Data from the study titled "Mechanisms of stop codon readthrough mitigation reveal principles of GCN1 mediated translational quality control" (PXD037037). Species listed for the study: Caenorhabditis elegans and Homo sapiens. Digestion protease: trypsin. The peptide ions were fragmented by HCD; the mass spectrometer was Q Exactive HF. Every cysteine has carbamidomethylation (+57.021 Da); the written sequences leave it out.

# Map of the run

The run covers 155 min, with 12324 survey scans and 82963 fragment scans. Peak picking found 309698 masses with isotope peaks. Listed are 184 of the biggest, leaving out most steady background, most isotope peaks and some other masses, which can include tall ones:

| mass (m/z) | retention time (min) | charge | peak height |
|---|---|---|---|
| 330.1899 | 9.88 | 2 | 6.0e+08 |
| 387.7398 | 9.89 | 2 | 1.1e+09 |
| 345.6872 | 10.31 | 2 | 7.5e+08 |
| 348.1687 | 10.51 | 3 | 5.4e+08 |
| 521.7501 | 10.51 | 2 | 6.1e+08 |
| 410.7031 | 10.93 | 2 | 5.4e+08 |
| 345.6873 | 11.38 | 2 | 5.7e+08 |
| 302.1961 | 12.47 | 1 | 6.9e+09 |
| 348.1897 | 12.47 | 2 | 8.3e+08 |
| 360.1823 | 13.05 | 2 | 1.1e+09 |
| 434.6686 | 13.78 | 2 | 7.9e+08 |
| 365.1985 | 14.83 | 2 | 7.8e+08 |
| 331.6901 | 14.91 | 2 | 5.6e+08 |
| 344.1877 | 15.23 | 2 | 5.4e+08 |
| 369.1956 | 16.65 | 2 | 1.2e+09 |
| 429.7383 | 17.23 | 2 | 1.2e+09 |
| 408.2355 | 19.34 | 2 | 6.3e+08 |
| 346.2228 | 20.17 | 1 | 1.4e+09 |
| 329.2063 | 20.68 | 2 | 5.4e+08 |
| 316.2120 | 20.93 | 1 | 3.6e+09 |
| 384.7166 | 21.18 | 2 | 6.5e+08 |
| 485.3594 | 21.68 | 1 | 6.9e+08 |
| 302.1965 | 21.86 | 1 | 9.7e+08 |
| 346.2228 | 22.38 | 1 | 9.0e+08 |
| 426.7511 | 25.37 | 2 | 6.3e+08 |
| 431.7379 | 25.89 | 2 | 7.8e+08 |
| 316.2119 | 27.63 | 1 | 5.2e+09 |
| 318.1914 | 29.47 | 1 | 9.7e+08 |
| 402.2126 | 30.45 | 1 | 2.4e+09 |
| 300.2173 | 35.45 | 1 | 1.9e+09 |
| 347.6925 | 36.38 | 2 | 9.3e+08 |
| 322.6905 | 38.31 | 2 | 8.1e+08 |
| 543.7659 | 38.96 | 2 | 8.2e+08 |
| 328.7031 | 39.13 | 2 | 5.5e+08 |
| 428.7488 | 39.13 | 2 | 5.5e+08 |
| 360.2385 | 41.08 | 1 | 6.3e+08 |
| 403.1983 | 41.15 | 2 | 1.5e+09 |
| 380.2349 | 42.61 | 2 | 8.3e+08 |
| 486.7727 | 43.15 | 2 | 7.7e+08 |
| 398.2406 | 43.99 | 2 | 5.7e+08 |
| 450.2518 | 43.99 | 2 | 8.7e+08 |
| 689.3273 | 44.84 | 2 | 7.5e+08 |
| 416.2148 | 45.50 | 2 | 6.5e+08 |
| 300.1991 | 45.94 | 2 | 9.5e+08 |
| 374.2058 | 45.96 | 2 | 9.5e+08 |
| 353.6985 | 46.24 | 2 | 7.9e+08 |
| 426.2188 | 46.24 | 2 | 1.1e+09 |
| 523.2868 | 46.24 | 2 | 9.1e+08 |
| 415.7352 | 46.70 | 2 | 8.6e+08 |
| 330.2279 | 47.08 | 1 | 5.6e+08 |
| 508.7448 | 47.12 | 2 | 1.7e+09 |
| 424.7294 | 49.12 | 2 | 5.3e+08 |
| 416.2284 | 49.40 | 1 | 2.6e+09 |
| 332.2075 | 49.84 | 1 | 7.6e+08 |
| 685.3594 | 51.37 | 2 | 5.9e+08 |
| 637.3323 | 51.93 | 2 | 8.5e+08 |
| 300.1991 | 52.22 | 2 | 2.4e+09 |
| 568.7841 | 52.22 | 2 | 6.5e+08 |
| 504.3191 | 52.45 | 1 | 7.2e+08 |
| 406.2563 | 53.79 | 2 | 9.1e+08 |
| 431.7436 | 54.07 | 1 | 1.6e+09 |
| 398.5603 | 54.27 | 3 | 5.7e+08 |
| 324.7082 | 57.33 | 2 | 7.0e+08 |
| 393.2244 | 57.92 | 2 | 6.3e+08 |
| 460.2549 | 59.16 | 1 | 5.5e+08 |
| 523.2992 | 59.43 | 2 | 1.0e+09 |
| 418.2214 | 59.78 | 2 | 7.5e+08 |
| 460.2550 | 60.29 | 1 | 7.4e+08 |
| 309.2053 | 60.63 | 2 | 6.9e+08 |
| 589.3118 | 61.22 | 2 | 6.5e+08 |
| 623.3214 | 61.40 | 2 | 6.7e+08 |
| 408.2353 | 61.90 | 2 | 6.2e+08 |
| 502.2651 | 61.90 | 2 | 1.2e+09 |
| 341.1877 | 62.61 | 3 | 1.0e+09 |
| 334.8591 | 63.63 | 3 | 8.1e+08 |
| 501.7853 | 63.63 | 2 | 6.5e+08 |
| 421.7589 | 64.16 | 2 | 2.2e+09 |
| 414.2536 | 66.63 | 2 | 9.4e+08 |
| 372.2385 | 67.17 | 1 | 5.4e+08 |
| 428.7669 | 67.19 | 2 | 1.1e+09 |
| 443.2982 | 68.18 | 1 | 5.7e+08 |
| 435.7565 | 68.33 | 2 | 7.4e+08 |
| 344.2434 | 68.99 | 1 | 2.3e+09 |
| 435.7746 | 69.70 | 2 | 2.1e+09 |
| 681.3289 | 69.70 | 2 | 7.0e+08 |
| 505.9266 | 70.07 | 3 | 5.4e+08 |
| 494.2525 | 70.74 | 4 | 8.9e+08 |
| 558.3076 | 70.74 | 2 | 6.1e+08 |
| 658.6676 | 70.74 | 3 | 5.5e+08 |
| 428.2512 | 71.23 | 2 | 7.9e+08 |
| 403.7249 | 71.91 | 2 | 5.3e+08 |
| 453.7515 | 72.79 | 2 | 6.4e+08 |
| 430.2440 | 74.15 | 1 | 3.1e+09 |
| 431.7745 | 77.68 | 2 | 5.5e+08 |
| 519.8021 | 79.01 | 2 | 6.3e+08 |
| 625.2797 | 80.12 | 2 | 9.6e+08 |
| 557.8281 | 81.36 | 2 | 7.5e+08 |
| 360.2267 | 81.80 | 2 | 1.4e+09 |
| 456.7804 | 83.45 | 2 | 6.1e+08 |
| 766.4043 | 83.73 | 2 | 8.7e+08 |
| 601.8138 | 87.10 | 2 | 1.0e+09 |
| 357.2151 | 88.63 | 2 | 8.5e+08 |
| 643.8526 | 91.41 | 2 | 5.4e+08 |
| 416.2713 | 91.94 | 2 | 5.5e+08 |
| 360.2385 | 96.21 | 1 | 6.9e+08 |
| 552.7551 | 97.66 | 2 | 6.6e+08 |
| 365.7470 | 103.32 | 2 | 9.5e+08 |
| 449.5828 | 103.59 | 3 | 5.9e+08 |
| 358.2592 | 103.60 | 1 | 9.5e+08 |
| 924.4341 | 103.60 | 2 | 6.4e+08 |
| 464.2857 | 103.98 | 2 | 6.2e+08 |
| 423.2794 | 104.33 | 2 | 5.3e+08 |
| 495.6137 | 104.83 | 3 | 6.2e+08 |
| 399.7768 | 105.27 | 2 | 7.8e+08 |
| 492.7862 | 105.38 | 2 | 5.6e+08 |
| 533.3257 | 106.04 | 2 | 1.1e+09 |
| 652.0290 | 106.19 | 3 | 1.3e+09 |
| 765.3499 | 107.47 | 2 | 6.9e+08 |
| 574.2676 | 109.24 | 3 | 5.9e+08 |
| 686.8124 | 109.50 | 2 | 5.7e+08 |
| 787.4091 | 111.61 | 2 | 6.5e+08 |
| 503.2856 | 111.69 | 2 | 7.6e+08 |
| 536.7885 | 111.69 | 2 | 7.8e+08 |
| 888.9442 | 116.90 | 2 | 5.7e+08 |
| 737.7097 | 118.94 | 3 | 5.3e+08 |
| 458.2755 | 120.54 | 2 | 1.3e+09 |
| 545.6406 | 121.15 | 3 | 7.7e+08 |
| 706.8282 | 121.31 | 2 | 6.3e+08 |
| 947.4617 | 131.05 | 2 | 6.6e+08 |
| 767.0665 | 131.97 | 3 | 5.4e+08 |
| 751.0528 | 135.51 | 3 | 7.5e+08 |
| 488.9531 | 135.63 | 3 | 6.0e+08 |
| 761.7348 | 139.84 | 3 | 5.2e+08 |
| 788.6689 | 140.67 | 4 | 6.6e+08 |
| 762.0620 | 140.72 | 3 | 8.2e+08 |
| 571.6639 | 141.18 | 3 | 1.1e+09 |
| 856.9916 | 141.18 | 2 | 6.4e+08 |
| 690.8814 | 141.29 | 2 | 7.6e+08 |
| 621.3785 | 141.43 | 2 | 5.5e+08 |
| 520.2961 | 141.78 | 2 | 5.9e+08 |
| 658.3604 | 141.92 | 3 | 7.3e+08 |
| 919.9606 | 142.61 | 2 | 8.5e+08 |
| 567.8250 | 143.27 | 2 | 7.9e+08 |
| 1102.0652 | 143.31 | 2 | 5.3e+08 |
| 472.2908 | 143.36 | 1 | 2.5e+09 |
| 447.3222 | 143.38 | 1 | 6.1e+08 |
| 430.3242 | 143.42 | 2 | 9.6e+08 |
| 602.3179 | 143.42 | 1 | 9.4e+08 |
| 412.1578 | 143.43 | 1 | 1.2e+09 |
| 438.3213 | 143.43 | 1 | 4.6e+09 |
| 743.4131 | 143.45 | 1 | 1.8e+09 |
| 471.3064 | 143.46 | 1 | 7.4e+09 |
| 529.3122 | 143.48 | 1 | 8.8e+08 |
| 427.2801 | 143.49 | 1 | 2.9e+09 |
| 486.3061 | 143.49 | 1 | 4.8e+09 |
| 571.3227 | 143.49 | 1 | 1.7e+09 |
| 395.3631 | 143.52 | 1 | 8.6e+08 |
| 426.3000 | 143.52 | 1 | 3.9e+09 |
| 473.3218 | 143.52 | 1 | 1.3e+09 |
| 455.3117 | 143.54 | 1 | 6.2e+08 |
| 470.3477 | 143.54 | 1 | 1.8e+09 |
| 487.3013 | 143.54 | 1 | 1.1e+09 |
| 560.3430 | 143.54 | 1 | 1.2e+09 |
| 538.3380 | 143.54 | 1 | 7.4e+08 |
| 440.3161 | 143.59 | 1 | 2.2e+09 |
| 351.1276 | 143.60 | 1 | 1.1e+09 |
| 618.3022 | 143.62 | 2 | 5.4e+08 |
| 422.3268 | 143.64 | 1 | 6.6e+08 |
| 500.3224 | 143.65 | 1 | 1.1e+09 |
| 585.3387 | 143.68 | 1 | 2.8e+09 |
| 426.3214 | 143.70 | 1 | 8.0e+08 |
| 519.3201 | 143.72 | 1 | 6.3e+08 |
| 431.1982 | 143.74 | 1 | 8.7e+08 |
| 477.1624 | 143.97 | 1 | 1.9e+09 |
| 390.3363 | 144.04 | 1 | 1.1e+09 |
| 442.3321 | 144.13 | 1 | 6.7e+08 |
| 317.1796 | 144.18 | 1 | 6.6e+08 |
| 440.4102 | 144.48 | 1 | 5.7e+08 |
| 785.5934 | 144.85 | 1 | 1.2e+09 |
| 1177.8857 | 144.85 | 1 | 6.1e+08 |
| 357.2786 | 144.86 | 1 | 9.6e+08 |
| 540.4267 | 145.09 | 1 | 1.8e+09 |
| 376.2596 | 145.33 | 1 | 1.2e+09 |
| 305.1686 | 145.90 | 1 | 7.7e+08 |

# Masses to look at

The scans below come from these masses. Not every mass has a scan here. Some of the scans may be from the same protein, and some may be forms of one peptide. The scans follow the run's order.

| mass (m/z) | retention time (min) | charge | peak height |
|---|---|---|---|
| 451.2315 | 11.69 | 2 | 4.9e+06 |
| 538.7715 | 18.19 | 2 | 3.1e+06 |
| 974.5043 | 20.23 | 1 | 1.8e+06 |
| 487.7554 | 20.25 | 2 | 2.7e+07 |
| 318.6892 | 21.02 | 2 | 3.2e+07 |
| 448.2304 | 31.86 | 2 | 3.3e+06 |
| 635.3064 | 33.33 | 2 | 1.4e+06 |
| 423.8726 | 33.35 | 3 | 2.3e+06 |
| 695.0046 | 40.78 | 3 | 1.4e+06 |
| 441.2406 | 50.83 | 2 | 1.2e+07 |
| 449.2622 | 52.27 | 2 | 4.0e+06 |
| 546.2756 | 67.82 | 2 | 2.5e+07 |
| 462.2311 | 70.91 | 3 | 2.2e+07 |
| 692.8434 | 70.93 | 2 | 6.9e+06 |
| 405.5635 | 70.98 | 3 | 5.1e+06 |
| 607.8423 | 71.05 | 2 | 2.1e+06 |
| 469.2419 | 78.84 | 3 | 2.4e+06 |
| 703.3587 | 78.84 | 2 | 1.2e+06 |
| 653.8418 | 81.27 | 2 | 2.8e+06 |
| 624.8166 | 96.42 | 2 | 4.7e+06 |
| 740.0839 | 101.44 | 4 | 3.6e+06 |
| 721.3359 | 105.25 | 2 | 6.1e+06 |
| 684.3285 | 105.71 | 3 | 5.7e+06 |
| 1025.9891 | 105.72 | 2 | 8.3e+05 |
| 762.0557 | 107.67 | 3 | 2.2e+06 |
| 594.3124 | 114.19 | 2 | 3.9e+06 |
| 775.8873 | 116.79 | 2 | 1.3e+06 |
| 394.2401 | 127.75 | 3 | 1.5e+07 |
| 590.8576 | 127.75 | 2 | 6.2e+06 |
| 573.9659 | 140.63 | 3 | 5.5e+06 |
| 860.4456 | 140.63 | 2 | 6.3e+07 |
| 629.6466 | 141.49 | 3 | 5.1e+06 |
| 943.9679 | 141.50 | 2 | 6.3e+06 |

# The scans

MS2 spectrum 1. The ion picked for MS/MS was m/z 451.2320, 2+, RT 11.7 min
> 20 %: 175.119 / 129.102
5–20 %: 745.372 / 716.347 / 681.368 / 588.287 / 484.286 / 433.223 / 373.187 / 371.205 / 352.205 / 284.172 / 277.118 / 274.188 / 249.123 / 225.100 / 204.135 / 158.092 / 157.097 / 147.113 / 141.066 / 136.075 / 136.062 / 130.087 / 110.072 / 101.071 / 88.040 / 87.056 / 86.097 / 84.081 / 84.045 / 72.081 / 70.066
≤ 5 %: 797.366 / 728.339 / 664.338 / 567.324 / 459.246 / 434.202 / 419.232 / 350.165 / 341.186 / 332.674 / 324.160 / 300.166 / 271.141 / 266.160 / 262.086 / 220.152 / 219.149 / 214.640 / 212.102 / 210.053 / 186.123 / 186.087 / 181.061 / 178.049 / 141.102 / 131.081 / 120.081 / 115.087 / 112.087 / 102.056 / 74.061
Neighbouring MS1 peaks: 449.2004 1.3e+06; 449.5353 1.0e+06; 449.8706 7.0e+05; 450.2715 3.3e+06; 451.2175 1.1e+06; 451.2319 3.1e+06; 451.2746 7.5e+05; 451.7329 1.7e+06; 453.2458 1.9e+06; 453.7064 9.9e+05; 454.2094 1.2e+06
Assignment: GVNM(ox)LSHK (99%)
Ion assignments: 147.113: y1 +K; 284.172: y2 +H; 371.205: y3 +S; 484.286: y4 +L; 745.372: y6 +NM(ox); 373.187: y6++; 157.097: b2 +GV; 271.141: b3 +N; 130.087: y1-NH3; 266.160: y2-H2O; 567.324: y5-CH4SO; 681.368: y6-CH4SO; 728.339: y6-NH3; 341.186: y6-CH4SO++; 129.102: a2; 419.232: p-CH4SO++; 225.100: int(SH); 262.086: int(NM(ox)); 72.081: imm(V); 84.081: imm(K-NH3); 86.097: imm(L/I); 87.056: imm(N); 110.072: imm(H)

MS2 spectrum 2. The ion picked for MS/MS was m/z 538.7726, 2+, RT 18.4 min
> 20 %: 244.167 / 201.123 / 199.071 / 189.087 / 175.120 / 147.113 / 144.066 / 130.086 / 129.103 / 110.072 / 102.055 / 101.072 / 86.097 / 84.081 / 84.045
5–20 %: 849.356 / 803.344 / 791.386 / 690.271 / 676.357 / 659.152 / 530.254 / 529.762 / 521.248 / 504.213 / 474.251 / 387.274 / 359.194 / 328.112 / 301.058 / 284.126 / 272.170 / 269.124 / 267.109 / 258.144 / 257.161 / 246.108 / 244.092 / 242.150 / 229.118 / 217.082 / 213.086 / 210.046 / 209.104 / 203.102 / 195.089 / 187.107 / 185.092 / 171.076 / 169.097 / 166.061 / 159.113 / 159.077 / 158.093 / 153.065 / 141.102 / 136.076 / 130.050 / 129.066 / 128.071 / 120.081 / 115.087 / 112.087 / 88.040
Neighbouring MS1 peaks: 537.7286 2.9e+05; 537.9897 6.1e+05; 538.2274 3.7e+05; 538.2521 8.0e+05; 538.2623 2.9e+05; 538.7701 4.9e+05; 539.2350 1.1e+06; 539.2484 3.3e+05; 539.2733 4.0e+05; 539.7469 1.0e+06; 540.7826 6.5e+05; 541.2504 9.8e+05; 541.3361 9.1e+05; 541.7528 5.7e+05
Assignment: ERDSSDIVR (99%)
Ion assignments: 175.120: y1 +R; 387.274: y3 +IV; 676.357: y6 +SSD; 791.386: y7 +D; 474.251: y8++ +R; 690.271: b6; 803.344: b7 +I; 158.093: y1-NH3; 257.161: y2-NH3; 269.124: b2-NH3; 102.055: a1; 529.762: p-H2O++; 530.254: p-NH3++; 84.045: imm(E-H2O); 86.097: imm(L/I); 88.040: imm(D); 112.087: imm(R-NH3)

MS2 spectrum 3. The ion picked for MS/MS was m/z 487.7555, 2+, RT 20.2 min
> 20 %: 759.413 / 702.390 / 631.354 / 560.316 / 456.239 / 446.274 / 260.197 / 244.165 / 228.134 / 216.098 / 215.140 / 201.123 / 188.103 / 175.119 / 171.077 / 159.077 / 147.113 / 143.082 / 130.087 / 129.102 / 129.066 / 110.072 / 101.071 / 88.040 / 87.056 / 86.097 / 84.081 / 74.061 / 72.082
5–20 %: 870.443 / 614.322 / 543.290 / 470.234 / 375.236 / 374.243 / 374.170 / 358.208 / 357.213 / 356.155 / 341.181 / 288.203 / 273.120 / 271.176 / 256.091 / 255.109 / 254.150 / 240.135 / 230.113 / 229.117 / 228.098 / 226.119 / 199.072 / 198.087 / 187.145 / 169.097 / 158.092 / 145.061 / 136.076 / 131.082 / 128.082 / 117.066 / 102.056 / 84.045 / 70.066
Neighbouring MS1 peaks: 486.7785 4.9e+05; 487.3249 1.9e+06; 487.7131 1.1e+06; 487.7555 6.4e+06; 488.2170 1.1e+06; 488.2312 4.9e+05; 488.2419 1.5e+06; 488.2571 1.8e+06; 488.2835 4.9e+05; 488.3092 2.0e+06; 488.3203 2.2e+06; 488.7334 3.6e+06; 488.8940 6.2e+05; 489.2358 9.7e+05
Assignment: NTGAANASLR (99%)
Ion assignments: 175.119: y1 +R; 288.203: y2 +L; 375.236: y3 +S; 446.274: y4 +A; 560.316: y5 +N; 631.354: y6 +A; 702.390: y7 +A; 759.413: y8 +G; 216.098: b2 +NT; 273.120: b3 +G; 158.092: y1-NH3; 271.176: y2-NH3; 358.208: y3-NH3; 543.290: y5-NH3; 614.322: y6-NH3; 198.087: b2-H2O; 199.072: b2-NH3; 255.109: b3-H2O; 256.091: b3-NH3; 87.056: a1; 188.103: a2; 101.071: int(GA-CO); 129.066: int(GA); 131.082: int(TG-CO); 143.082: int(AA); 159.077: int(TG); 201.123: int(SL); 230.113: int(TGA); 74.061: imm(T); 86.097: imm(L/I)

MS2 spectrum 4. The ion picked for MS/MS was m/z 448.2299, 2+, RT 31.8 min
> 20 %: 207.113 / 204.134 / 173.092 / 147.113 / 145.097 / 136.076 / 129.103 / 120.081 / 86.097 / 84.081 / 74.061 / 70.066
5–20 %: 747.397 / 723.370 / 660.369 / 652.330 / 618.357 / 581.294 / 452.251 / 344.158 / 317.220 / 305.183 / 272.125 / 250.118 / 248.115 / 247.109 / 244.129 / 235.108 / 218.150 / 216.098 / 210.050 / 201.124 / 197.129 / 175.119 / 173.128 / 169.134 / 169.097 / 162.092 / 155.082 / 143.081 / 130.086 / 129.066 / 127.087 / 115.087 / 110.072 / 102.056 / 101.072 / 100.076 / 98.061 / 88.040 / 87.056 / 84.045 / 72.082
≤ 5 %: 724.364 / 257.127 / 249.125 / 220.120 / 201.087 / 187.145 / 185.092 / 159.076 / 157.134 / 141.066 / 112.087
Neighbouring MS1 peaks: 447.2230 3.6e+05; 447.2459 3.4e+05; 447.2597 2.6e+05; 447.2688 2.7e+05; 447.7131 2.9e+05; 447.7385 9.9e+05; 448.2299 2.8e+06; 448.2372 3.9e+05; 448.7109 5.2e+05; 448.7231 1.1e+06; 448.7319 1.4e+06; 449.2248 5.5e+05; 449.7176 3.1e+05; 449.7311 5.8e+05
Assignment: TAAAEFTGK (99%)
Ion assignments: 147.113: y1 +K; 204.134: y2 +G; 305.183: y3 +T; 452.251: y4 +F; 581.294: y5 +E; 652.330: y6 +A; 723.370: y7 +A; 173.092: b2 +TA; 244.129: b3 +A; 129.103: y1-H2O; 130.086: y1-NH3; 155.082: b2-H2O; 74.061: a1; 145.097: a2; 115.087: int(AA-CO); 141.066: int(TG-H2O); 143.081: int(AA); 159.076: int(TG); 201.087: int(AE); 249.125: int(FT); 272.125: int(AAE); 84.045: imm(E-H2O); 84.081: imm(K-NH3); 102.056: imm(E); 120.081: imm(F)

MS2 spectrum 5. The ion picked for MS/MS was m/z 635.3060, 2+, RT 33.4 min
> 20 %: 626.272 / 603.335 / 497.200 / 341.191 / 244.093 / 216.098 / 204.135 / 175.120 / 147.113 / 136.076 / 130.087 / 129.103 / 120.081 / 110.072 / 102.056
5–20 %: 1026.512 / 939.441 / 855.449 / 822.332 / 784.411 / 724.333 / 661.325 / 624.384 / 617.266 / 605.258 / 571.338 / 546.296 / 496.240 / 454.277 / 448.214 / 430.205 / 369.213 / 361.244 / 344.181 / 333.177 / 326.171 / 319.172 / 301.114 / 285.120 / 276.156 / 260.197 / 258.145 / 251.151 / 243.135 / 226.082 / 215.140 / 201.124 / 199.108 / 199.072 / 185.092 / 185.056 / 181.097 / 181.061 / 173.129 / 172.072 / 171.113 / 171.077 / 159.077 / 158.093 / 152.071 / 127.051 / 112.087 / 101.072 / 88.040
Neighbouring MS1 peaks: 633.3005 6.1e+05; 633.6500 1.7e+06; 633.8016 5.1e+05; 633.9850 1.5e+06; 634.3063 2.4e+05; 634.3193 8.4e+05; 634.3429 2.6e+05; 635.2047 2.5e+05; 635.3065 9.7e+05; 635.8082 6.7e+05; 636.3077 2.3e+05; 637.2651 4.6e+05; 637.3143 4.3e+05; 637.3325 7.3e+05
Assignment: NEGNACGILHGK (99%)
Ion assignments: 147.113: y1 +K; 204.135: y2 +G; 341.191: y3 +H; 454.277: y4 +L; 624.384: y6 +GI; 784.411: y7 +C; 855.449: y8 +A; 1026.512: y10 +GN; 244.093: b2 +NE; 301.114: b3 +G; 129.103: y1-H2O; 130.087: y1-NH3; 226.082: b2-H2O; 216.098: a2; 102.056: imm(E); 110.072: imm(H)

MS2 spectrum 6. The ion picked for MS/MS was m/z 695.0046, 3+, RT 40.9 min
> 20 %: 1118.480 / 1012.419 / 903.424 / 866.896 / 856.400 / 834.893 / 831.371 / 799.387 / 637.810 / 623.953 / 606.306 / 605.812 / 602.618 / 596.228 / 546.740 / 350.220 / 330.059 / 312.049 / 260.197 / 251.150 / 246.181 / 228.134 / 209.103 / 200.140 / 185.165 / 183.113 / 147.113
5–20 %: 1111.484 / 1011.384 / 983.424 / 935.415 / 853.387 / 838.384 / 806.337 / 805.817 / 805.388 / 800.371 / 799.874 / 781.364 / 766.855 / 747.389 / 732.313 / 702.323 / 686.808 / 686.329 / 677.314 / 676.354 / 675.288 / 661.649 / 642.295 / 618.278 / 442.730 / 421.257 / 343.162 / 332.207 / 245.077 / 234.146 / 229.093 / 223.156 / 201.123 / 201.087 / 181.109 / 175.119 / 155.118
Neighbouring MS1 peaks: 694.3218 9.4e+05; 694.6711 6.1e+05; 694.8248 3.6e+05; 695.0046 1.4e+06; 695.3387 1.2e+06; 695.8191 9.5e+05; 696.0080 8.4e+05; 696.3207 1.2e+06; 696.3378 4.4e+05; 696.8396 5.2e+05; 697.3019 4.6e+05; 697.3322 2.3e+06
Assignment: VLHAEEEPRGADQENM(ox)LK with an M+1 precursor (99%)
Ion assignments: 147.113: y1 +K; 260.197: y2 +L; 637.810: y11++; 702.323: y12++ +E; 766.855: y13++ +E; 831.371: y14++ +E; 866.896: y15++ +A; 935.415: y16++ +H; 623.953: y16+++; 661.649: y17+++ +L; 350.220: b3 +VLH; 421.257: b4 +A; 781.364: b14++; 838.384: b15++ +N; 605.812: y11-CH4SO++; 834.893: y15-CH4SO++; 903.424: y16-CH4SO++; 332.207: b3-H2O; 185.165: a2

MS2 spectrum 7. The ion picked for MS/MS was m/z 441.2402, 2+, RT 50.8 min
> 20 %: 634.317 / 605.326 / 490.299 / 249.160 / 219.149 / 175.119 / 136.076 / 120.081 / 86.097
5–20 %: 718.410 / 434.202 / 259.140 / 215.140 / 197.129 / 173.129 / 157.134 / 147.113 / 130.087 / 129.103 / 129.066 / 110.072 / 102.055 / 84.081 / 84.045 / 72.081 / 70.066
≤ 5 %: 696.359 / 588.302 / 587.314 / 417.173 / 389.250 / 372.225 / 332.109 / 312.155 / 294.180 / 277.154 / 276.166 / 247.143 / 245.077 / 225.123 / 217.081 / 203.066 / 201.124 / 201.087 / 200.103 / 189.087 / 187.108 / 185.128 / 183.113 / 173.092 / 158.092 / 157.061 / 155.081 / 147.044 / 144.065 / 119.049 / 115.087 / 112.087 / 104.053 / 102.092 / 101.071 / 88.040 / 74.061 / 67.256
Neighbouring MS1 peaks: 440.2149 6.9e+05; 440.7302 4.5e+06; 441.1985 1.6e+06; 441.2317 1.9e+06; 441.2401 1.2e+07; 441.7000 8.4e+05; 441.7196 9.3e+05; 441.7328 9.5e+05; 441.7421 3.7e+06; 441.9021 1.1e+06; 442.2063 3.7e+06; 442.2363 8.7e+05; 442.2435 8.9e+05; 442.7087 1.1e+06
Assignment: YIDTLTR (98%)
Ion assignments: 175.119: y1 +R; 276.166: y2 +T; 389.250: y3 +L; 490.299: y4 +T; 605.326: y5 +D; 718.410: y6 +I; 277.154: b2 +YI; 158.092: y1-NH3; 372.225: y3-NH3; 587.314: y5-H2O; 588.302: b5-H2O; 249.160: a2; 189.087: int(DT-CO); 197.129: int(TL-H2O); 215.140: int(TL); 217.081: int(DT); 74.061: imm(T); 86.097: imm(L/I); 88.040: imm(D); 112.087: imm(R-NH3); 136.076: imm(Y)

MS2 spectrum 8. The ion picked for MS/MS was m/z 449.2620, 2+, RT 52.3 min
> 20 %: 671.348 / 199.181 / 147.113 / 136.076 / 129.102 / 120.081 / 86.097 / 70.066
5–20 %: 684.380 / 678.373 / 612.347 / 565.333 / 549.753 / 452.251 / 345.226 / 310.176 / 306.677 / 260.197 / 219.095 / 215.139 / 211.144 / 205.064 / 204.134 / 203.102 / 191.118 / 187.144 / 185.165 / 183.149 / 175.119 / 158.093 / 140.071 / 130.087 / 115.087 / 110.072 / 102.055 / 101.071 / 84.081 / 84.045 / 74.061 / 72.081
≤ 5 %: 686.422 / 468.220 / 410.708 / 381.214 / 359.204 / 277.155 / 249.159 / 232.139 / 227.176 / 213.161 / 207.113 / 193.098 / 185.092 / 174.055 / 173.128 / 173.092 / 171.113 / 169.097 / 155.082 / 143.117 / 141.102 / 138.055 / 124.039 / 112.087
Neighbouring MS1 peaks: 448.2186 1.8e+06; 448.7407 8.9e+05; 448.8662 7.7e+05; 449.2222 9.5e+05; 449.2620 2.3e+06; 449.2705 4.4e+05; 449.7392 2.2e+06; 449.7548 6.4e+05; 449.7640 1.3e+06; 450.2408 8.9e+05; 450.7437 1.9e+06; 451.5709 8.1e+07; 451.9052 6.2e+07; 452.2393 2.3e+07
Assignment: LIGGPDAVR (80%)
Ion assignments: 175.119: y1 +R; 345.226: y3 +AV; 671.348: y7; 227.176: b2 +LI; 158.093: y1-NH3; 199.181: a2; 70.066: imm(P); 72.081: imm(V); 86.097: imm(L/I); 112.087: imm(R-NH3)

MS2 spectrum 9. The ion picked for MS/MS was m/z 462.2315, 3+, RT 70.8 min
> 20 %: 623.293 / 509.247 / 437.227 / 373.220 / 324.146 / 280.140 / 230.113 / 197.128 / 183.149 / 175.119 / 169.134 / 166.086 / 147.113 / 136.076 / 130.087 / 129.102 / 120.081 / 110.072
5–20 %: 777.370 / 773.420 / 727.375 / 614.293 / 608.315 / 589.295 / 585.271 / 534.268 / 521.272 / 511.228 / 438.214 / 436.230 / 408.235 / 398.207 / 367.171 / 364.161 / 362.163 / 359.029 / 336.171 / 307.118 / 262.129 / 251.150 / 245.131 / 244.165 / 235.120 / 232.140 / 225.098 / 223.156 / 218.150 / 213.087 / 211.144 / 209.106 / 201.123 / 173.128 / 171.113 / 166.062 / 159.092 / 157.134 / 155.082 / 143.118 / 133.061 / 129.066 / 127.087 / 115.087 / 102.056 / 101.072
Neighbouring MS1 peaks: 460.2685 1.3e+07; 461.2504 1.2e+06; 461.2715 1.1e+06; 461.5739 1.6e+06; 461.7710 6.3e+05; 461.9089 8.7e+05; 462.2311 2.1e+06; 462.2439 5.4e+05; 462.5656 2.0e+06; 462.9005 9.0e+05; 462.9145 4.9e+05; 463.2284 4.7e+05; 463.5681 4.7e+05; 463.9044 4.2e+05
Assignment: WHIGEPGVAAHPN (99%)
Ion assignments: 133.061: y1 +N; 230.113: y2 +P; 367.171: y3 +H; 438.214: y4 +A; 509.247: y5 +A; 608.315: y6 +V; 324.146: b2 +WH; 437.227: b3 +I; 623.293: b5 +GE; 777.370: b7 +PG; 213.087: y2-NH3; 280.140: int(AAH); 102.056: imm(E); 110.072: imm(H); 159.092: imm(W)

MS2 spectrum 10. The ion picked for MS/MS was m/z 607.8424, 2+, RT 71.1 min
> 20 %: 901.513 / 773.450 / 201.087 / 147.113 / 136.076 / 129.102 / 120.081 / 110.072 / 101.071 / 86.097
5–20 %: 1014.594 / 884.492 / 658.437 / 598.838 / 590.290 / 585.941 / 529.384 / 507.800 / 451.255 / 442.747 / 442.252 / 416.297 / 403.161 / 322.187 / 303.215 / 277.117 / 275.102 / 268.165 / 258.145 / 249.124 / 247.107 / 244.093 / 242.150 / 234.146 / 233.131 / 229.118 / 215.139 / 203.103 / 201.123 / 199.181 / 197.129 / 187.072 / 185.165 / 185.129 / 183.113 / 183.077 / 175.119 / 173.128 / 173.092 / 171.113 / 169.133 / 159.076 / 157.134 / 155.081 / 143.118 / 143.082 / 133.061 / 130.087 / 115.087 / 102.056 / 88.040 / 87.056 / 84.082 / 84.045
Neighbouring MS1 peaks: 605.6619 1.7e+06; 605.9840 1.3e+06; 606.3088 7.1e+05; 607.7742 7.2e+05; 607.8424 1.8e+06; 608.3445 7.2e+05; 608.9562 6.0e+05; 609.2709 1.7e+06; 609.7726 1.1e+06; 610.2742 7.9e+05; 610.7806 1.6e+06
Assignment: EAIQDEILRK (99%)
Ion assignments: 147.113: y1 +K; 303.215: y2 +R; 416.297: y3 +L; 529.384: y4 +I; 773.450: y6 +DE; 901.513: y7 +Q; 451.255: y7++; 1014.594: y8 +I; 507.800: y8++; 201.087: b2 +EA; 129.102: y1-H2O; 130.087: y1-NH3; 884.492: y7-NH3; 442.252: y7-H2O++; 442.747: y7-NH3++; 183.077: b2-H2O; 102.056: a1; 173.092: a2; 598.838: p-H2O++; 157.134: int(AI-CO); 185.129: int(AI); 242.150: int(IQ); 244.093: int(QD); 84.045: imm(E-H2O); 84.082: imm(K-NH3); 86.097: imm(L/I); 88.040: imm(D); 101.071: imm(Q)

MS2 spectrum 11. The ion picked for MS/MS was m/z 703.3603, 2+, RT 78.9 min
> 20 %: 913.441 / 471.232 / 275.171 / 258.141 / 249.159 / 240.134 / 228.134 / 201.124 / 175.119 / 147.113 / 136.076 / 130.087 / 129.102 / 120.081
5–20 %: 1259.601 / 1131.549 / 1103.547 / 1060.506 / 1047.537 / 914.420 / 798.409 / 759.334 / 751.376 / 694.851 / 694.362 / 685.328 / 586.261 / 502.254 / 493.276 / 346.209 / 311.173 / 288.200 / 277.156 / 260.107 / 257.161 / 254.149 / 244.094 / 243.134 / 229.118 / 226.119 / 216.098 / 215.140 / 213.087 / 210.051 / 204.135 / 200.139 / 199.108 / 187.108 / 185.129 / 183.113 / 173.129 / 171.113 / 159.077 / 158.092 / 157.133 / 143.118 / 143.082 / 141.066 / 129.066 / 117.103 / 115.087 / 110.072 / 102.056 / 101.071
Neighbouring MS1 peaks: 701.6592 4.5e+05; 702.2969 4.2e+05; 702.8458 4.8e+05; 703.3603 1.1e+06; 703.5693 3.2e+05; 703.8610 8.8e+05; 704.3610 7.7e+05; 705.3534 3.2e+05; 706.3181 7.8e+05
Assignment: RAGAN(deam)DVLDFAQK (90%)
Ion assignments: 147.113: y1 +K; 275.171: y2 +Q; 346.209: y3 +A; 493.276: y4 +F; 471.232: b5; 586.261: b6 +D; 685.328: b7 +V; 798.409: b8 +L; 913.441: b9 +D; 1060.506: b10 +F; 1131.549: b11 +A; 1259.601: b12 +Q; 129.102: y1-H2O; 130.087: y1-NH3; 257.161: y2-H2O; 258.141: y2-NH3; 1103.547: y10-H2O; 694.851: p-NH3++; 244.094: int(GAN(deam)); 101.071: imm(Q); 120.081: imm(F)

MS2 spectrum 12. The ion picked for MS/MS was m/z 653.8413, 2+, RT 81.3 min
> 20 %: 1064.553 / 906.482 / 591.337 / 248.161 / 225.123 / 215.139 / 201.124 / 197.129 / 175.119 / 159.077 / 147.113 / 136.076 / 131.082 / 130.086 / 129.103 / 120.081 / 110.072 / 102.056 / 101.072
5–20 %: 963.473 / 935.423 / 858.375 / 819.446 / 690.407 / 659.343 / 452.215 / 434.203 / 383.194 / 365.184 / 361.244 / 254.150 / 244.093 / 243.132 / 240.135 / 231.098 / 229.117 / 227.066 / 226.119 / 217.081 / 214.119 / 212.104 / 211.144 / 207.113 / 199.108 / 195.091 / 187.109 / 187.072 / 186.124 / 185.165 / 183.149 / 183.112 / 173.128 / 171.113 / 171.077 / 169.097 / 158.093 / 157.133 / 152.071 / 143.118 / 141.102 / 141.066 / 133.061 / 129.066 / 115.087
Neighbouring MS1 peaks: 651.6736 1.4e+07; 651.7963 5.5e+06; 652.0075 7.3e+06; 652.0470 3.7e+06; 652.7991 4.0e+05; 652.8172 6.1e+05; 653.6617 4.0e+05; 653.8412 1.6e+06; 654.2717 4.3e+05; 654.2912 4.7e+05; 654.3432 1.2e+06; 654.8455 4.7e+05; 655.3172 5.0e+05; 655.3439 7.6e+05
Assignment: ELGTSEVTEITK (99%)
Ion assignments: 147.113: y1 +K; 248.161: y2 +T; 361.244: y3 +I; 591.337: y5 +TE; 690.407: y6 +V; 819.446: y7 +E; 906.482: y8 +S; 1064.553: y10 +GT; 243.132: b2 +EL; 129.103: y1-H2O; 130.086: y1-NH3; 225.123: b2-H2O; 383.194: b4-H2O; 102.056: a1; 215.139: a2

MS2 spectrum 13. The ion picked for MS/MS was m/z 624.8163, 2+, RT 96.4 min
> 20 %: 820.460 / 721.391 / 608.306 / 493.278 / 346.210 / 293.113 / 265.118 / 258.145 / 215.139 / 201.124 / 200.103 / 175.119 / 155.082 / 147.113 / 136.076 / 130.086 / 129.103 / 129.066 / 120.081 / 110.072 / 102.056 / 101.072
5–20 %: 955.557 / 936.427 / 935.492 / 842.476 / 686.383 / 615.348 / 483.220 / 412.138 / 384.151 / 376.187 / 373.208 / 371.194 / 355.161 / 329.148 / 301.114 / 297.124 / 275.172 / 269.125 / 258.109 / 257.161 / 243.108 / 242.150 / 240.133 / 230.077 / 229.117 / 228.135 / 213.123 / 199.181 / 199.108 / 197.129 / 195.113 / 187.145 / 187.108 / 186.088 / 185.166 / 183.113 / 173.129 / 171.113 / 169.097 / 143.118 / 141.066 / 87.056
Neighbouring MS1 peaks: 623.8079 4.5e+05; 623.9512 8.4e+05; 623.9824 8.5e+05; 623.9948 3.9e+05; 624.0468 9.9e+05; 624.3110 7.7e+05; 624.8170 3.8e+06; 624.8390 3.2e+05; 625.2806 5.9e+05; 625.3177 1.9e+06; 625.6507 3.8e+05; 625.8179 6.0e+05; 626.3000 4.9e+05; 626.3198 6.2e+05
Compared with scan 11, this peptide measures about 157.09 Da lighter. Recurring here: scan 11's y1, y2, y3 and y4.
Assignment: AGANDVLDFAQK (99%)
Ion assignments: 147.113: y1 +K; 275.172: y2 +Q; 346.210: y3 +A; 493.278: y4 +F; 608.306: y5 +D; 721.391: y6 +L; 820.460: y7 +V; 935.492: y8 +D; 129.066: b2 +AG; 200.103: b3 +A; 129.103: y1-H2O; 130.086: y1-NH3; 257.161: y2-H2O; 258.145: y2-NH3; 297.124: b4-NH3; 101.072: a2; 243.108: int(GAN); 301.114: int(AND); 329.148: int(NDV); 376.187: int(LDF); 87.056: imm(N); 120.081: imm(F)

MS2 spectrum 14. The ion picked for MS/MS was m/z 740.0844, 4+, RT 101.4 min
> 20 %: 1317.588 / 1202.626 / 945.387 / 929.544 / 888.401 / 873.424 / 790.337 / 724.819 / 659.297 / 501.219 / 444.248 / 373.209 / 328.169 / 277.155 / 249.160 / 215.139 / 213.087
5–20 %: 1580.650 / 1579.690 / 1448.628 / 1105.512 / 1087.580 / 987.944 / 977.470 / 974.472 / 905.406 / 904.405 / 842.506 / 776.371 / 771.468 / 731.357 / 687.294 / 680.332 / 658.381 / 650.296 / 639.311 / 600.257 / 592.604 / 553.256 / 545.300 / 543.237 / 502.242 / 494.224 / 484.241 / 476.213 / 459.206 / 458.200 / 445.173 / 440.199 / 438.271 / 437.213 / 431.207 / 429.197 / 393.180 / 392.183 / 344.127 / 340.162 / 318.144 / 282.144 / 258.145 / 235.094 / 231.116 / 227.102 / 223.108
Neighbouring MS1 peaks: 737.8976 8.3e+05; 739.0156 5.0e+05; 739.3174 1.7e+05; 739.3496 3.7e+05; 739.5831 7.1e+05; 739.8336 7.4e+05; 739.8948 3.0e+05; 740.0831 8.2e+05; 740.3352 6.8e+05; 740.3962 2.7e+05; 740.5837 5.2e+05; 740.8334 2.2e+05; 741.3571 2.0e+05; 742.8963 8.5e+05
Assignment: TSFGTPTTENGSPVMMPDMTPHHEPEK with an M+2 precursor (95%)
Ion assignments: 373.209: y3 +PEK; 639.311: y5 +HE; 776.371: y6 +H; 873.424: y7 +P; 437.213: y7++; 974.472: y8 +T; 1105.512: y9 +M; 553.256: y9++; 1317.588: y11 +PD; 659.297: y11++; 1448.628: y12 +M; 724.819: y12++; 1579.690: y13 +M; 790.337: y13++; 888.401: y15++ +PV; 592.604: y15+++; 393.180: b4; 494.224: b5 +T; 258.145: y2-H2O; 484.241: y4-H2O; 650.296: y11-H2O++; 318.144: b3-H2O; 476.213: b5-H2O; 904.405: b9-H2O; 213.087: int(PD); 227.102: int(EP); 231.116: int(VM); 328.169: int(PVM); 344.127: int(MPD); 429.197: int(PTTE); 445.173: int(PDMT); 501.219: int(PHHE); 905.406: b9-H2O iso1

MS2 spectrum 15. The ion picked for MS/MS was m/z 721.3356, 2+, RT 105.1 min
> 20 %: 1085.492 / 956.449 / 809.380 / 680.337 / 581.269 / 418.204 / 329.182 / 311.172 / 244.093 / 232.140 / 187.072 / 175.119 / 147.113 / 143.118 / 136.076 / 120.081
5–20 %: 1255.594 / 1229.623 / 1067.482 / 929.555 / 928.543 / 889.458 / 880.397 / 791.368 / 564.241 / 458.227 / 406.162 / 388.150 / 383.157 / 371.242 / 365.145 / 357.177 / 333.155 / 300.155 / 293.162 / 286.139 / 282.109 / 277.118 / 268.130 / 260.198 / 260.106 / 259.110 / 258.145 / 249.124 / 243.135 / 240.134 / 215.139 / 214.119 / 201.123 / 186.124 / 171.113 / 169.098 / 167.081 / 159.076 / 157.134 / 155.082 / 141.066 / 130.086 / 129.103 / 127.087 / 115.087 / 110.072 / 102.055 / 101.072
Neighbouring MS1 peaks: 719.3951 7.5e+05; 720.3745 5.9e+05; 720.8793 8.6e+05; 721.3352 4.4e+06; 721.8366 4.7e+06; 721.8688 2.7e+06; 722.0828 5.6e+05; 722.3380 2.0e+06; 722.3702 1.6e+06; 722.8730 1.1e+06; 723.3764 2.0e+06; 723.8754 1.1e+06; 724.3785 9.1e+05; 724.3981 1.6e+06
Assignment: AN(deam)GIEFEVYGEGR (98%)
Ion assignments: 175.119: y1 +R; 232.140: y2 +G; 418.204: y4 +GE; 581.269: y5 +Y; 680.337: y6 +V; 809.380: y7 +E; 956.449: y8 +F; 1085.492: y9 +E; 1255.594: y11 +GI; 187.072: b2 +AN(deam); 244.093: b3 +G; 357.177: b4 +I; 564.241: y5-NH3; 791.368: y7-H2O; 1067.482: y9-H2O; 159.076: a2; 329.182: a4; 143.118: int(GI-CO); 171.113: int(GI); 215.139: int(IE-CO); 243.135: int(IE); 249.124: int(EF-CO); 259.110: int(EF-H2O); 277.118: int(EF); 286.139: int(N(deam)GI); 300.155: int(GIE); 388.150: int(EFE-H2O); 406.162: int(EFE); 102.055: imm(E); 120.081: imm(F); 136.076: imm(Y)

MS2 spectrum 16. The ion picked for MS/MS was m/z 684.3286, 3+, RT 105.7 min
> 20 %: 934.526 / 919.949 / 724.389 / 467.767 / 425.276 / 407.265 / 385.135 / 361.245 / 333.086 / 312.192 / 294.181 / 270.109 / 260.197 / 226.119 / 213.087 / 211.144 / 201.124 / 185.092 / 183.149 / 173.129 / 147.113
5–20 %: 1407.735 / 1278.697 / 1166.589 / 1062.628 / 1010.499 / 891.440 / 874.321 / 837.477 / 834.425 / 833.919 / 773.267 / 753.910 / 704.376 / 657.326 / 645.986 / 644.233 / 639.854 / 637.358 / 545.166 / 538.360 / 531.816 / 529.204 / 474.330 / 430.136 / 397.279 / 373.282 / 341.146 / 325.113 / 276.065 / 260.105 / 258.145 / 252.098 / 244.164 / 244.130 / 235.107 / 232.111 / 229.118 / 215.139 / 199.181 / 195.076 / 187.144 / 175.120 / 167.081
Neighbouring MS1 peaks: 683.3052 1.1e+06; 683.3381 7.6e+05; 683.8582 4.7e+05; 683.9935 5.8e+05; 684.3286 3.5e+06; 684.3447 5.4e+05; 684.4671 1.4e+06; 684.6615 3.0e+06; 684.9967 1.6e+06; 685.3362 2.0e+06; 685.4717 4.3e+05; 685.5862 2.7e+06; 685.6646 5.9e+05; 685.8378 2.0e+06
Assignment: DPGDCVETDKPISFETLK (99%)
Ion assignments: 147.113: y1 +K; 260.197: y2 +L; 361.245: y3 +T; 637.358: y5 +FE; 724.389: y6 +S; 837.477: y7 +I; 934.526: y8 +P; 467.767: y8++; 1062.628: y9 +K; 531.816: y9++; 1278.697: y11 +TD; 639.854: y11++; 1407.735: y12 +E; 704.376: y12++; 753.910: y13++ +V; 833.919: y14++ +C; 891.440: y15++ +D; 919.949: y16++ +G; 645.986: y17+++ +P; 213.087: b2 +DP; 270.109: b3 +G; 385.135: b4 +D; 545.166: b5 +C; 644.233: b6 +V; 773.267: b7 +E; 874.321: b8 +T; 195.076: b2-H2O; 252.098: b3-H2O; 185.092: a2; 173.129: int(IS-CO); 183.149: int(PI-CO); 187.144: int(TL-CO); 201.124: int(IS); 211.144: int(PI); 215.139: int(TL); 229.118: int(VE); 232.111: int(CV-CO); 235.107: int(SF); 244.130: int(DK); 260.105: int(CV); 276.065: int(DC); 333.086: int(GDC); 834.425: y14++ iso1

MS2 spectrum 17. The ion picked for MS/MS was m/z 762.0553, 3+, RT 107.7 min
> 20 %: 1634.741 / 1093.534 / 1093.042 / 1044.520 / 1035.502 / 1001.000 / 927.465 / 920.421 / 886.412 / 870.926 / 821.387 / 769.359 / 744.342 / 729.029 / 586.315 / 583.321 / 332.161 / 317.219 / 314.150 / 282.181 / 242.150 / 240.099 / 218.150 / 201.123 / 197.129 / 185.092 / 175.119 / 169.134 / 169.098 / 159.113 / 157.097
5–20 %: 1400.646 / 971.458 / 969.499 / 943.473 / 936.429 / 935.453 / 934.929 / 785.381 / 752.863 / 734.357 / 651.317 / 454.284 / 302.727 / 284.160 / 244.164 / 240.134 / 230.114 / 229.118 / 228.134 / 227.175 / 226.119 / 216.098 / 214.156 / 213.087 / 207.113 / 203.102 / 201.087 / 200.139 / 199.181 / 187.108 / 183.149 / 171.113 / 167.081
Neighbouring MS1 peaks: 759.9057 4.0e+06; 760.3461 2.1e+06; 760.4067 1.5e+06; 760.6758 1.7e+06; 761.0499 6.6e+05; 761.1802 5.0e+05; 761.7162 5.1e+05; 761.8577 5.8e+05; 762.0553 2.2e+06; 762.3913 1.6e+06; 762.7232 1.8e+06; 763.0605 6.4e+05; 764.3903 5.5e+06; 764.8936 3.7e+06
Assignment: VPSFLVIRDDEEVSDEHVAK (99%)
Ion assignments: 218.150: y2 +AK; 317.219: y3 +V; 159.113: y3++; 583.321: y5 +EH; 785.381: y7 +SD; 821.387: y14++; 870.926: y15++ +V; 927.465: y16++ +L; 1001.000: y17++ +F; 1044.520: y18++ +S; 1093.042: y19++ +P; 729.029: y19+++; 197.129: b2 +VP; 284.160: b3 +S; 200.139: y2-H2O; 201.123: y2-NH3; 1035.502: y18-H2O++; 169.134: a2; 314.150: int(PSF-H2O); 332.161: int(PSF)

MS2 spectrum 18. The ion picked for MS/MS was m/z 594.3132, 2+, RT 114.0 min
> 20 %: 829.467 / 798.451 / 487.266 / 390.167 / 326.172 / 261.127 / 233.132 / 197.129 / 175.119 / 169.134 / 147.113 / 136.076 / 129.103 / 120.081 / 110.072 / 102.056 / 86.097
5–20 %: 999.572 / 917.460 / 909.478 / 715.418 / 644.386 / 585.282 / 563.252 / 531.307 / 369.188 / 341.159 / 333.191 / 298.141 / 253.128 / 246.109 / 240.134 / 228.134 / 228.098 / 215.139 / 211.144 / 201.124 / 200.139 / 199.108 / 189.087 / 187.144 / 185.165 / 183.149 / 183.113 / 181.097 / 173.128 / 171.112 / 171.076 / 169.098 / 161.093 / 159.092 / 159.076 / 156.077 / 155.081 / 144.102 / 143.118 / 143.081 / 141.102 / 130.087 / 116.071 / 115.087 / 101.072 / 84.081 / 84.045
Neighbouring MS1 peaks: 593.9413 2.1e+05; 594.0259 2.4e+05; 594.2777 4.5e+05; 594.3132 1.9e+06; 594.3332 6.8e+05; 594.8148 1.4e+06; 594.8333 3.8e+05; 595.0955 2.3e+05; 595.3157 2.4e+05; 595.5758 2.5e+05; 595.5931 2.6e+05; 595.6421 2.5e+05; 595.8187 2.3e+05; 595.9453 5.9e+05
Assignment: M(ox)LEPTLPGWK (99%)
Ion assignments: 147.113: y1 +K; 333.191: y2 +W; 487.266: y4 +PG; 798.451: y7 +PTL; 261.127: b2 +M(ox)L; 390.167: b3 +E; 129.103: y1-H2O; 130.087: y1-NH3; 909.478: y8-H2O; 197.129: b2-CH4SO; 326.172: b3-CH4SO; 233.132: a2; 341.159: int(PGW); 84.045: imm(E-H2O); 84.081: imm(K-NH3); 86.097: imm(L/I); 102.056: imm(E); 159.092: imm(W)

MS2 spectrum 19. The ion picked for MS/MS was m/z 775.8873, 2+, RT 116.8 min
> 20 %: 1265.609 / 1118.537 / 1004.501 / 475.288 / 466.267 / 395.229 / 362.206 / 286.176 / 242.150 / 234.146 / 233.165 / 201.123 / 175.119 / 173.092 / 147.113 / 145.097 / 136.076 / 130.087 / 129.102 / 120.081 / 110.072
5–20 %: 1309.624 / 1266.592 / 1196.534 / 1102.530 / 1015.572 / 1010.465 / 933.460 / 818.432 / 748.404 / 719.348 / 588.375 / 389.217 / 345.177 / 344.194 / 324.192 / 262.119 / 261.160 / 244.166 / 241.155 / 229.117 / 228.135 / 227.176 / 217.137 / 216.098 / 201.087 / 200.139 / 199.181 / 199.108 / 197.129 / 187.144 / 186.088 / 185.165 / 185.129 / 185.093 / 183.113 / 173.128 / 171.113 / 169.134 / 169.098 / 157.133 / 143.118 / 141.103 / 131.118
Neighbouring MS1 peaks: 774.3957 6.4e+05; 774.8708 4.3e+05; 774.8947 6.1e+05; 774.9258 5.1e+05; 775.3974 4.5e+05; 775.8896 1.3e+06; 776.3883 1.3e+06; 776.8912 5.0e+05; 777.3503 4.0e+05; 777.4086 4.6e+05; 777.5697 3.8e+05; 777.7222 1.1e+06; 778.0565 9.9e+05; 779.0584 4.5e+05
Assignment: TAIFNADDDILQSK (99%)
Ion assignments: 147.113: y1 +K; 234.146: y2 +S; 362.206: y3 +Q; 475.288: y4 +L; 588.375: y5 +I; 818.432: y7 +DD; 933.460: y8 +D; 1004.501: y9 +A; 1118.537: y10 +N; 1265.609: y11 +F; 173.092: b2 +TA; 286.176: b3 +I; 129.102: y1-H2O; 130.087: y1-NH3; 344.194: y3-H2O; 345.177: y3-NH3; 145.097: a2; 120.081: imm(F)

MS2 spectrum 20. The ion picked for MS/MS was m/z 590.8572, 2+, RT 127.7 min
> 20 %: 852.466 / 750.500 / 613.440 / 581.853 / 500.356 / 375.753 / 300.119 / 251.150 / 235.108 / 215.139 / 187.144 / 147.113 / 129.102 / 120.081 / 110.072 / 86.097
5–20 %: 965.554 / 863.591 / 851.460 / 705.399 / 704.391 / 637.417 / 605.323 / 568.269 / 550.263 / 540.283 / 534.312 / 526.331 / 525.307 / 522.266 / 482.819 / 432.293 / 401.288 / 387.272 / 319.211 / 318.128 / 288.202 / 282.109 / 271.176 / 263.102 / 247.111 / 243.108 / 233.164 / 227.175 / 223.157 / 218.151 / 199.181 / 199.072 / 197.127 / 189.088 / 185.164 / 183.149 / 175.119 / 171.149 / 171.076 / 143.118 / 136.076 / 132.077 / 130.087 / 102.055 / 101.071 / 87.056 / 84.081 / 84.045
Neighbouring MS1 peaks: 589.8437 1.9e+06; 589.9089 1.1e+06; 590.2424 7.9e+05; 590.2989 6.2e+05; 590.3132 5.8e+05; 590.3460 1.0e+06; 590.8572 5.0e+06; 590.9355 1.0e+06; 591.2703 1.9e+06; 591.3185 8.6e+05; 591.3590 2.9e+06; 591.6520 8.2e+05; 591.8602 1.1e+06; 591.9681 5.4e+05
Assignment: ESTLHLVLRL (99%)
Ion assignments: 288.202: y2 +RL; 401.288: y3 +L; 500.356: y4 +V; 613.440: y5 +L; 750.500: y6 +H; 375.753: y6++; 863.591: y7 +L; 432.293: y7++; 482.819: y8++ +T; 526.331: y9++ +S; 318.128: b3 +EST; 568.269: b5 +LH; 525.307: b9++; 271.176: y2-NH3; 199.072: b2-H2O; 300.119: b3-H2O; 550.263: b5-H2O; 102.055: a1; 189.088: a2; 581.853: p-H2O++; 187.144: int(TL-CO); 197.127: int(TL-H2O); 215.139: int(TL); 223.157: int(LH-CO); 251.150: int(LH); 84.045: imm(E-H2O); 86.097: imm(L/I); 110.072: imm(H)

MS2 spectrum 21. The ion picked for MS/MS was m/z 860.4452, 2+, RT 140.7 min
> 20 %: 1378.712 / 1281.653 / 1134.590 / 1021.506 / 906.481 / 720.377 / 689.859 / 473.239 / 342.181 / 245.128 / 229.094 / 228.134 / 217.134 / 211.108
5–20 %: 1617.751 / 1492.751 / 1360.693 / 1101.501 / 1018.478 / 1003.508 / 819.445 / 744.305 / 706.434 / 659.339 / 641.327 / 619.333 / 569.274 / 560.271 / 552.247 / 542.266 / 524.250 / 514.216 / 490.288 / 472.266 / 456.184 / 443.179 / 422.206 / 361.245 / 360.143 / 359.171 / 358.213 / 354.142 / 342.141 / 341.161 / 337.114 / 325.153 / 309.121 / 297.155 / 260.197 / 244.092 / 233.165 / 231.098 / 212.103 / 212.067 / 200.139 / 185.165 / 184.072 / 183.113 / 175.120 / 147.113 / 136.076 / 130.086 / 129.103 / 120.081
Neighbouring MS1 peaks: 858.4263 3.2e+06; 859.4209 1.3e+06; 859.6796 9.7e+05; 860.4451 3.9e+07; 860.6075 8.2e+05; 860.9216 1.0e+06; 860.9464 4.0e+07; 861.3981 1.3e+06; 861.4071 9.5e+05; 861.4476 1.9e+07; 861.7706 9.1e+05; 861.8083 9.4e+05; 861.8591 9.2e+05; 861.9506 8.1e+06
Assignment: INNPFLDSVTEETIK (99%)
Ion assignments: 147.113: y1 +K; 260.197: y2 +I; 361.245: y3 +T; 490.288: y4 +E; 619.333: y5 +E; 720.377: y6 +T; 819.445: y7 +V; 906.481: y8 +S; 1021.506: y9 +D; 1134.590: y10 +L; 1281.653: y11 +F; 641.327: y11++; 1378.712: y12 +P; 689.859: y12++; 1492.751: y13 +N; 228.134: b2 +IN; 342.181: b3 +N; 129.103: y1-H2O; 130.086: y1-NH3; 1360.693: y12-H2O; 211.108: b2-NH3; 325.153: b3-NH3; 422.206: b4-NH3; 569.274: b5-NH3; 200.139: a2; 212.103: int(NP); 217.134: int(PF-CO); 229.094: int(NN); 231.098: int(TE); 245.128: int(PF); 358.213: int(PFL); 359.171: int(NPF); 360.143: int(TEE); 473.239: int(PFLD); 560.271: int(PFLDS); 659.339: int(PFLDSV); 120.081: imm(F)

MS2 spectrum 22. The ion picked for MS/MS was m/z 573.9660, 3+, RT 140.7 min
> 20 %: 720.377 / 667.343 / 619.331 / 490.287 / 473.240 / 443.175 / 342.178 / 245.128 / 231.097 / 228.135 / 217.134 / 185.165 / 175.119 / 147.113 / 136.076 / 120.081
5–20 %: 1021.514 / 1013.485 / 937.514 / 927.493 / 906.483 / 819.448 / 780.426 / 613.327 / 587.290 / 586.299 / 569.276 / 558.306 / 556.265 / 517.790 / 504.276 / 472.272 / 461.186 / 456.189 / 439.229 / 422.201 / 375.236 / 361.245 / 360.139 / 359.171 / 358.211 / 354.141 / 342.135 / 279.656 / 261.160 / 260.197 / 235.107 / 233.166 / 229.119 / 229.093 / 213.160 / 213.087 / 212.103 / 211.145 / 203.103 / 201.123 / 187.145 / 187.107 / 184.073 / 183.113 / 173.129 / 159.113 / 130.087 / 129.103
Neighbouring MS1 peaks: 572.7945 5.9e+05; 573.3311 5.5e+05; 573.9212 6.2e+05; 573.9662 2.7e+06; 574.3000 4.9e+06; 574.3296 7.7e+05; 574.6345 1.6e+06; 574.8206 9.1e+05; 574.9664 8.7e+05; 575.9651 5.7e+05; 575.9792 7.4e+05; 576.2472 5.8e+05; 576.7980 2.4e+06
Same neutral mass as scan 21, in a different charge state and at about the same time. The peaks in common include scan 21's y2, y3, y4, y5, y6, y7, y8 and y9.
Assignment: INNPFLDSVTEETIK (99%)
Ion assignments: 147.113: y1 +K; 260.197: y2 +I; 361.245: y3 +T; 490.287: y4 +E; 619.331: y5 +E; 720.377: y6 +T; 819.448: y7 +V; 906.483: y8 +S; 1021.514: y9 +D; 228.135: b2 +IN; 342.178: b3 +N; 439.229: b4 +P; 586.299: b5 +F; 129.103: y1-H2O; 130.087: y1-NH3; 422.201: b4-NH3; 569.276: b5-NH3; 558.306: a5; 159.113: int(SV-CO); 173.129: int(VT-CO); 183.113: int(VT-H2O); 187.107: int(SV); 201.123: int(VT); 203.103: int(TE-CO); 212.103: int(NP); 213.087: int(TE-H2O); 217.134: int(PF-CO); 229.093: int(NN); 229.119: int(LD); 231.097: int(TE); 233.166: int(FL-CO); 245.128: int(PF); 261.160: int(FL); 358.211: int(PFL); 359.171: int(NPF); 360.139: int(TEE); 461.186: int(TEET); 473.240: int(PFLD); 120.081: imm(F)

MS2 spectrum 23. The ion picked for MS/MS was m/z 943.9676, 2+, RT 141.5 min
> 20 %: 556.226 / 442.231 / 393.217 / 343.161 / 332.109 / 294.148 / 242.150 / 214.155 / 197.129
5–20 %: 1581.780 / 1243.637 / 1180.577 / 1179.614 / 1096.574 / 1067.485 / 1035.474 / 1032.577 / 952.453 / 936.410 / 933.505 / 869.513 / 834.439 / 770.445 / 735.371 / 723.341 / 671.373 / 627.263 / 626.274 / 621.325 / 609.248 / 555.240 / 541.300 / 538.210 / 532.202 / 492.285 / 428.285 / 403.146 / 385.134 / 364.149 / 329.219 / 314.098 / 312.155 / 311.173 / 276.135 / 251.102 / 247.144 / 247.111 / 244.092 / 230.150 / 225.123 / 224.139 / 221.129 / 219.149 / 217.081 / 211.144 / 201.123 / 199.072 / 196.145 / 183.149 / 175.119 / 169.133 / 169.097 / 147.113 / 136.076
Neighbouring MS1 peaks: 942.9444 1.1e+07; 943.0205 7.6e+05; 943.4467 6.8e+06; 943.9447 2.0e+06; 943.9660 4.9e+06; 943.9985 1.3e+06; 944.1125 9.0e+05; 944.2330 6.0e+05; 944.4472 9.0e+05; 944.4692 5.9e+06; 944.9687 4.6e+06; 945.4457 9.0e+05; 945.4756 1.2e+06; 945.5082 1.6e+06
Assignment: QISEDAFYVVNEVVM(ox)K (99%)
Ion assignments: 147.113: y1 +K; 294.148: y2 +M(ox); 393.217: y3 +V; 492.285: y4 +V; 621.325: y5 +E; 735.371: y6 +N; 834.439: y7 +V; 933.505: y8 +V; 1096.574: y9 +Y; 1243.637: y10 +F; 242.150: b2 +QI; 230.150: y2-CH4SO; 329.219: y3-CH4SO; 428.285: y4-CH4SO; 671.373: y6-CH4SO; 770.445: y7-CH4SO; 869.513: y8-CH4SO; 1032.577: y9-CH4SO; 1581.780: y14-CH4SO; 224.139: b2-H2O; 225.123: b2-NH3; 311.173: b3-H2O; 312.155: b3-NH3; 555.240: b5-H2O; 556.226: b5-NH3; 626.274: b6-H2O; 627.263: b6-NH3; 936.410: b8-H2O; 1035.474: b9-H2O; 214.155: a2; 199.072: int(SE-H2O); 201.123: int(IS); 217.081: int(SE); 244.092: int(NE); 247.111: int(VM(ox)); 314.098: int(SED-H2O); 332.109: int(SED); 343.161: int(VNE); 403.146: int(SEDA); 442.231: int(VVNE); 136.076: imm(Y)

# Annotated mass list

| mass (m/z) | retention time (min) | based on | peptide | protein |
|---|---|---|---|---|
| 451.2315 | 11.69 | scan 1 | GVNM(ox)LSHK | C01G6.3 |
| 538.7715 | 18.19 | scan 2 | ERDSSDIVR | Protein HGH1 homolog (Q9BL64) |
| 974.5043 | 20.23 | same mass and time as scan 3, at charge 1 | NTGAANASLR | pck-2 |
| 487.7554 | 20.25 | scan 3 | NTGAANASLR | pck-2 |
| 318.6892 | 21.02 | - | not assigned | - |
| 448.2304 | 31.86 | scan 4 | TAAAEFTGK | pck-2 |
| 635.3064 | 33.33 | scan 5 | NEGNACGILHGK | pid-3 |
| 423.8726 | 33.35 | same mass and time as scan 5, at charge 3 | NEGNACGILHGK | pid-3 |
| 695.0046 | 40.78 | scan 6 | VLHAEEEPRGADQENM(ox)LK with an M+1 precursor | pid-3 |
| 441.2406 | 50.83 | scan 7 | YIDTLTR | bgal-1 |
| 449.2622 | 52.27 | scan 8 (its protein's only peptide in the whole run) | LIGGPDAVR (uncertain) | dot-1.1, if the peptide is right (rests on one peptide) |
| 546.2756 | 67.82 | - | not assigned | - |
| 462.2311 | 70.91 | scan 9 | WHIGEPGVAAHPN | pck-2 |
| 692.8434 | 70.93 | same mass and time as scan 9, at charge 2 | WHIGEPGVAAHPN | pck-2 |
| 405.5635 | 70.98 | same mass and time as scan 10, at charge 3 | EAIQDEILRK | csr-1 |
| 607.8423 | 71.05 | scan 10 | EAIQDEILRK | csr-1 |
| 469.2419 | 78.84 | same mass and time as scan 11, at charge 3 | RAGAN(deam)DVLDFAQK | C01G6.3 |
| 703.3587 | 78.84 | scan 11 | RAGAN(deam)DVLDFAQK | C01G6.3 |
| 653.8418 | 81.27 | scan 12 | ELGTSEVTEITK | Protein HGH1 homolog (Q9BL64) |
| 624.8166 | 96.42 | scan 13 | AGANDVLDFAQK | C01G6.3 |
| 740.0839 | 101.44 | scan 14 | TSFGTPTTENGSPVMMPDMTPHHEPEK with an M+2 precursor | C01G6.3 |
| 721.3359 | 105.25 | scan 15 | AN(deam)GIEFEVYGEGR | C01G6.3 |
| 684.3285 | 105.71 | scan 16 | DPGDCVETDKPISFETLK | bgal-1 |
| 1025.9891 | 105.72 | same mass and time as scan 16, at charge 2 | DPGDCVETDKPISFETLK | bgal-1 |
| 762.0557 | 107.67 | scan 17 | VPSFLVIRDDEEVSDEHVAK | csr-1 |
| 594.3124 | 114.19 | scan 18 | M(ox)LEPTLPGWK | pck-2 |
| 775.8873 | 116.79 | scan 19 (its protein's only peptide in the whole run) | TAIFNADDDILQSK | fut-2 (rests on one peptide) |
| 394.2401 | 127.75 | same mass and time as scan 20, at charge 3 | ESTLHLVLRL | ubq-2 (or a close relative) |
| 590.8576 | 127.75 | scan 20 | ESTLHLVLRL | ubq-2 (or a close relative) |
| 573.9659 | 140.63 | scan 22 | INNPFLDSVTEETIK | C01G6.3 |
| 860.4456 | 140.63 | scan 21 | INNPFLDSVTEETIK | C01G6.3 |
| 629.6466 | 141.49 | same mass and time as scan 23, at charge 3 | QISEDAFYVVNEVVM(ox)K | pck-2 |
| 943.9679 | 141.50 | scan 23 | QISEDAFYVVNEVVM(ox)K | pck-2 |

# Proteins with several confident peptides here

- Scans 1, 11, 13, 14, 15, 21 and 22: 6 peptides of Lipoprotein (C01G6.3, Q17572). These scans cover residues 24-36, 134-161, 309-335 and 364-371 of its 387 residues.
- Scans 2 and 12: 2 peptides of Protein HGH1 homolog (CELE_Y54H5A.2, Q9BL64). These scans cover residues 273-281 and 362-373 of its 375 residues.
- Scans 3, 4, 9, 18 and 23: 5 peptides of Phosphoenolpyruvate carboxykinase [GTP] (pck-2, O02286). These scans cover residues 13-38, 326-335, 423-435 and 497-505 of its 654 residues.
- Scans 5 and 6: 2 peptides of Protein pid-3 (pid-3, O76616). These scans cover residues 155-166 and 189-206 of its 307 residues.
- Scans 7 and 16: 2 peptides of Beta-galactosidase (bgal-1, Q27526). These scans cover residues 412-429 and 464-470 of its 653 residues.
- Scans 10 and 17: 2 peptides of Piwi domain-containing protein (csr-1, H2KZD5). These scans cover residues 811-820 and 940-959 of its 1030 residues.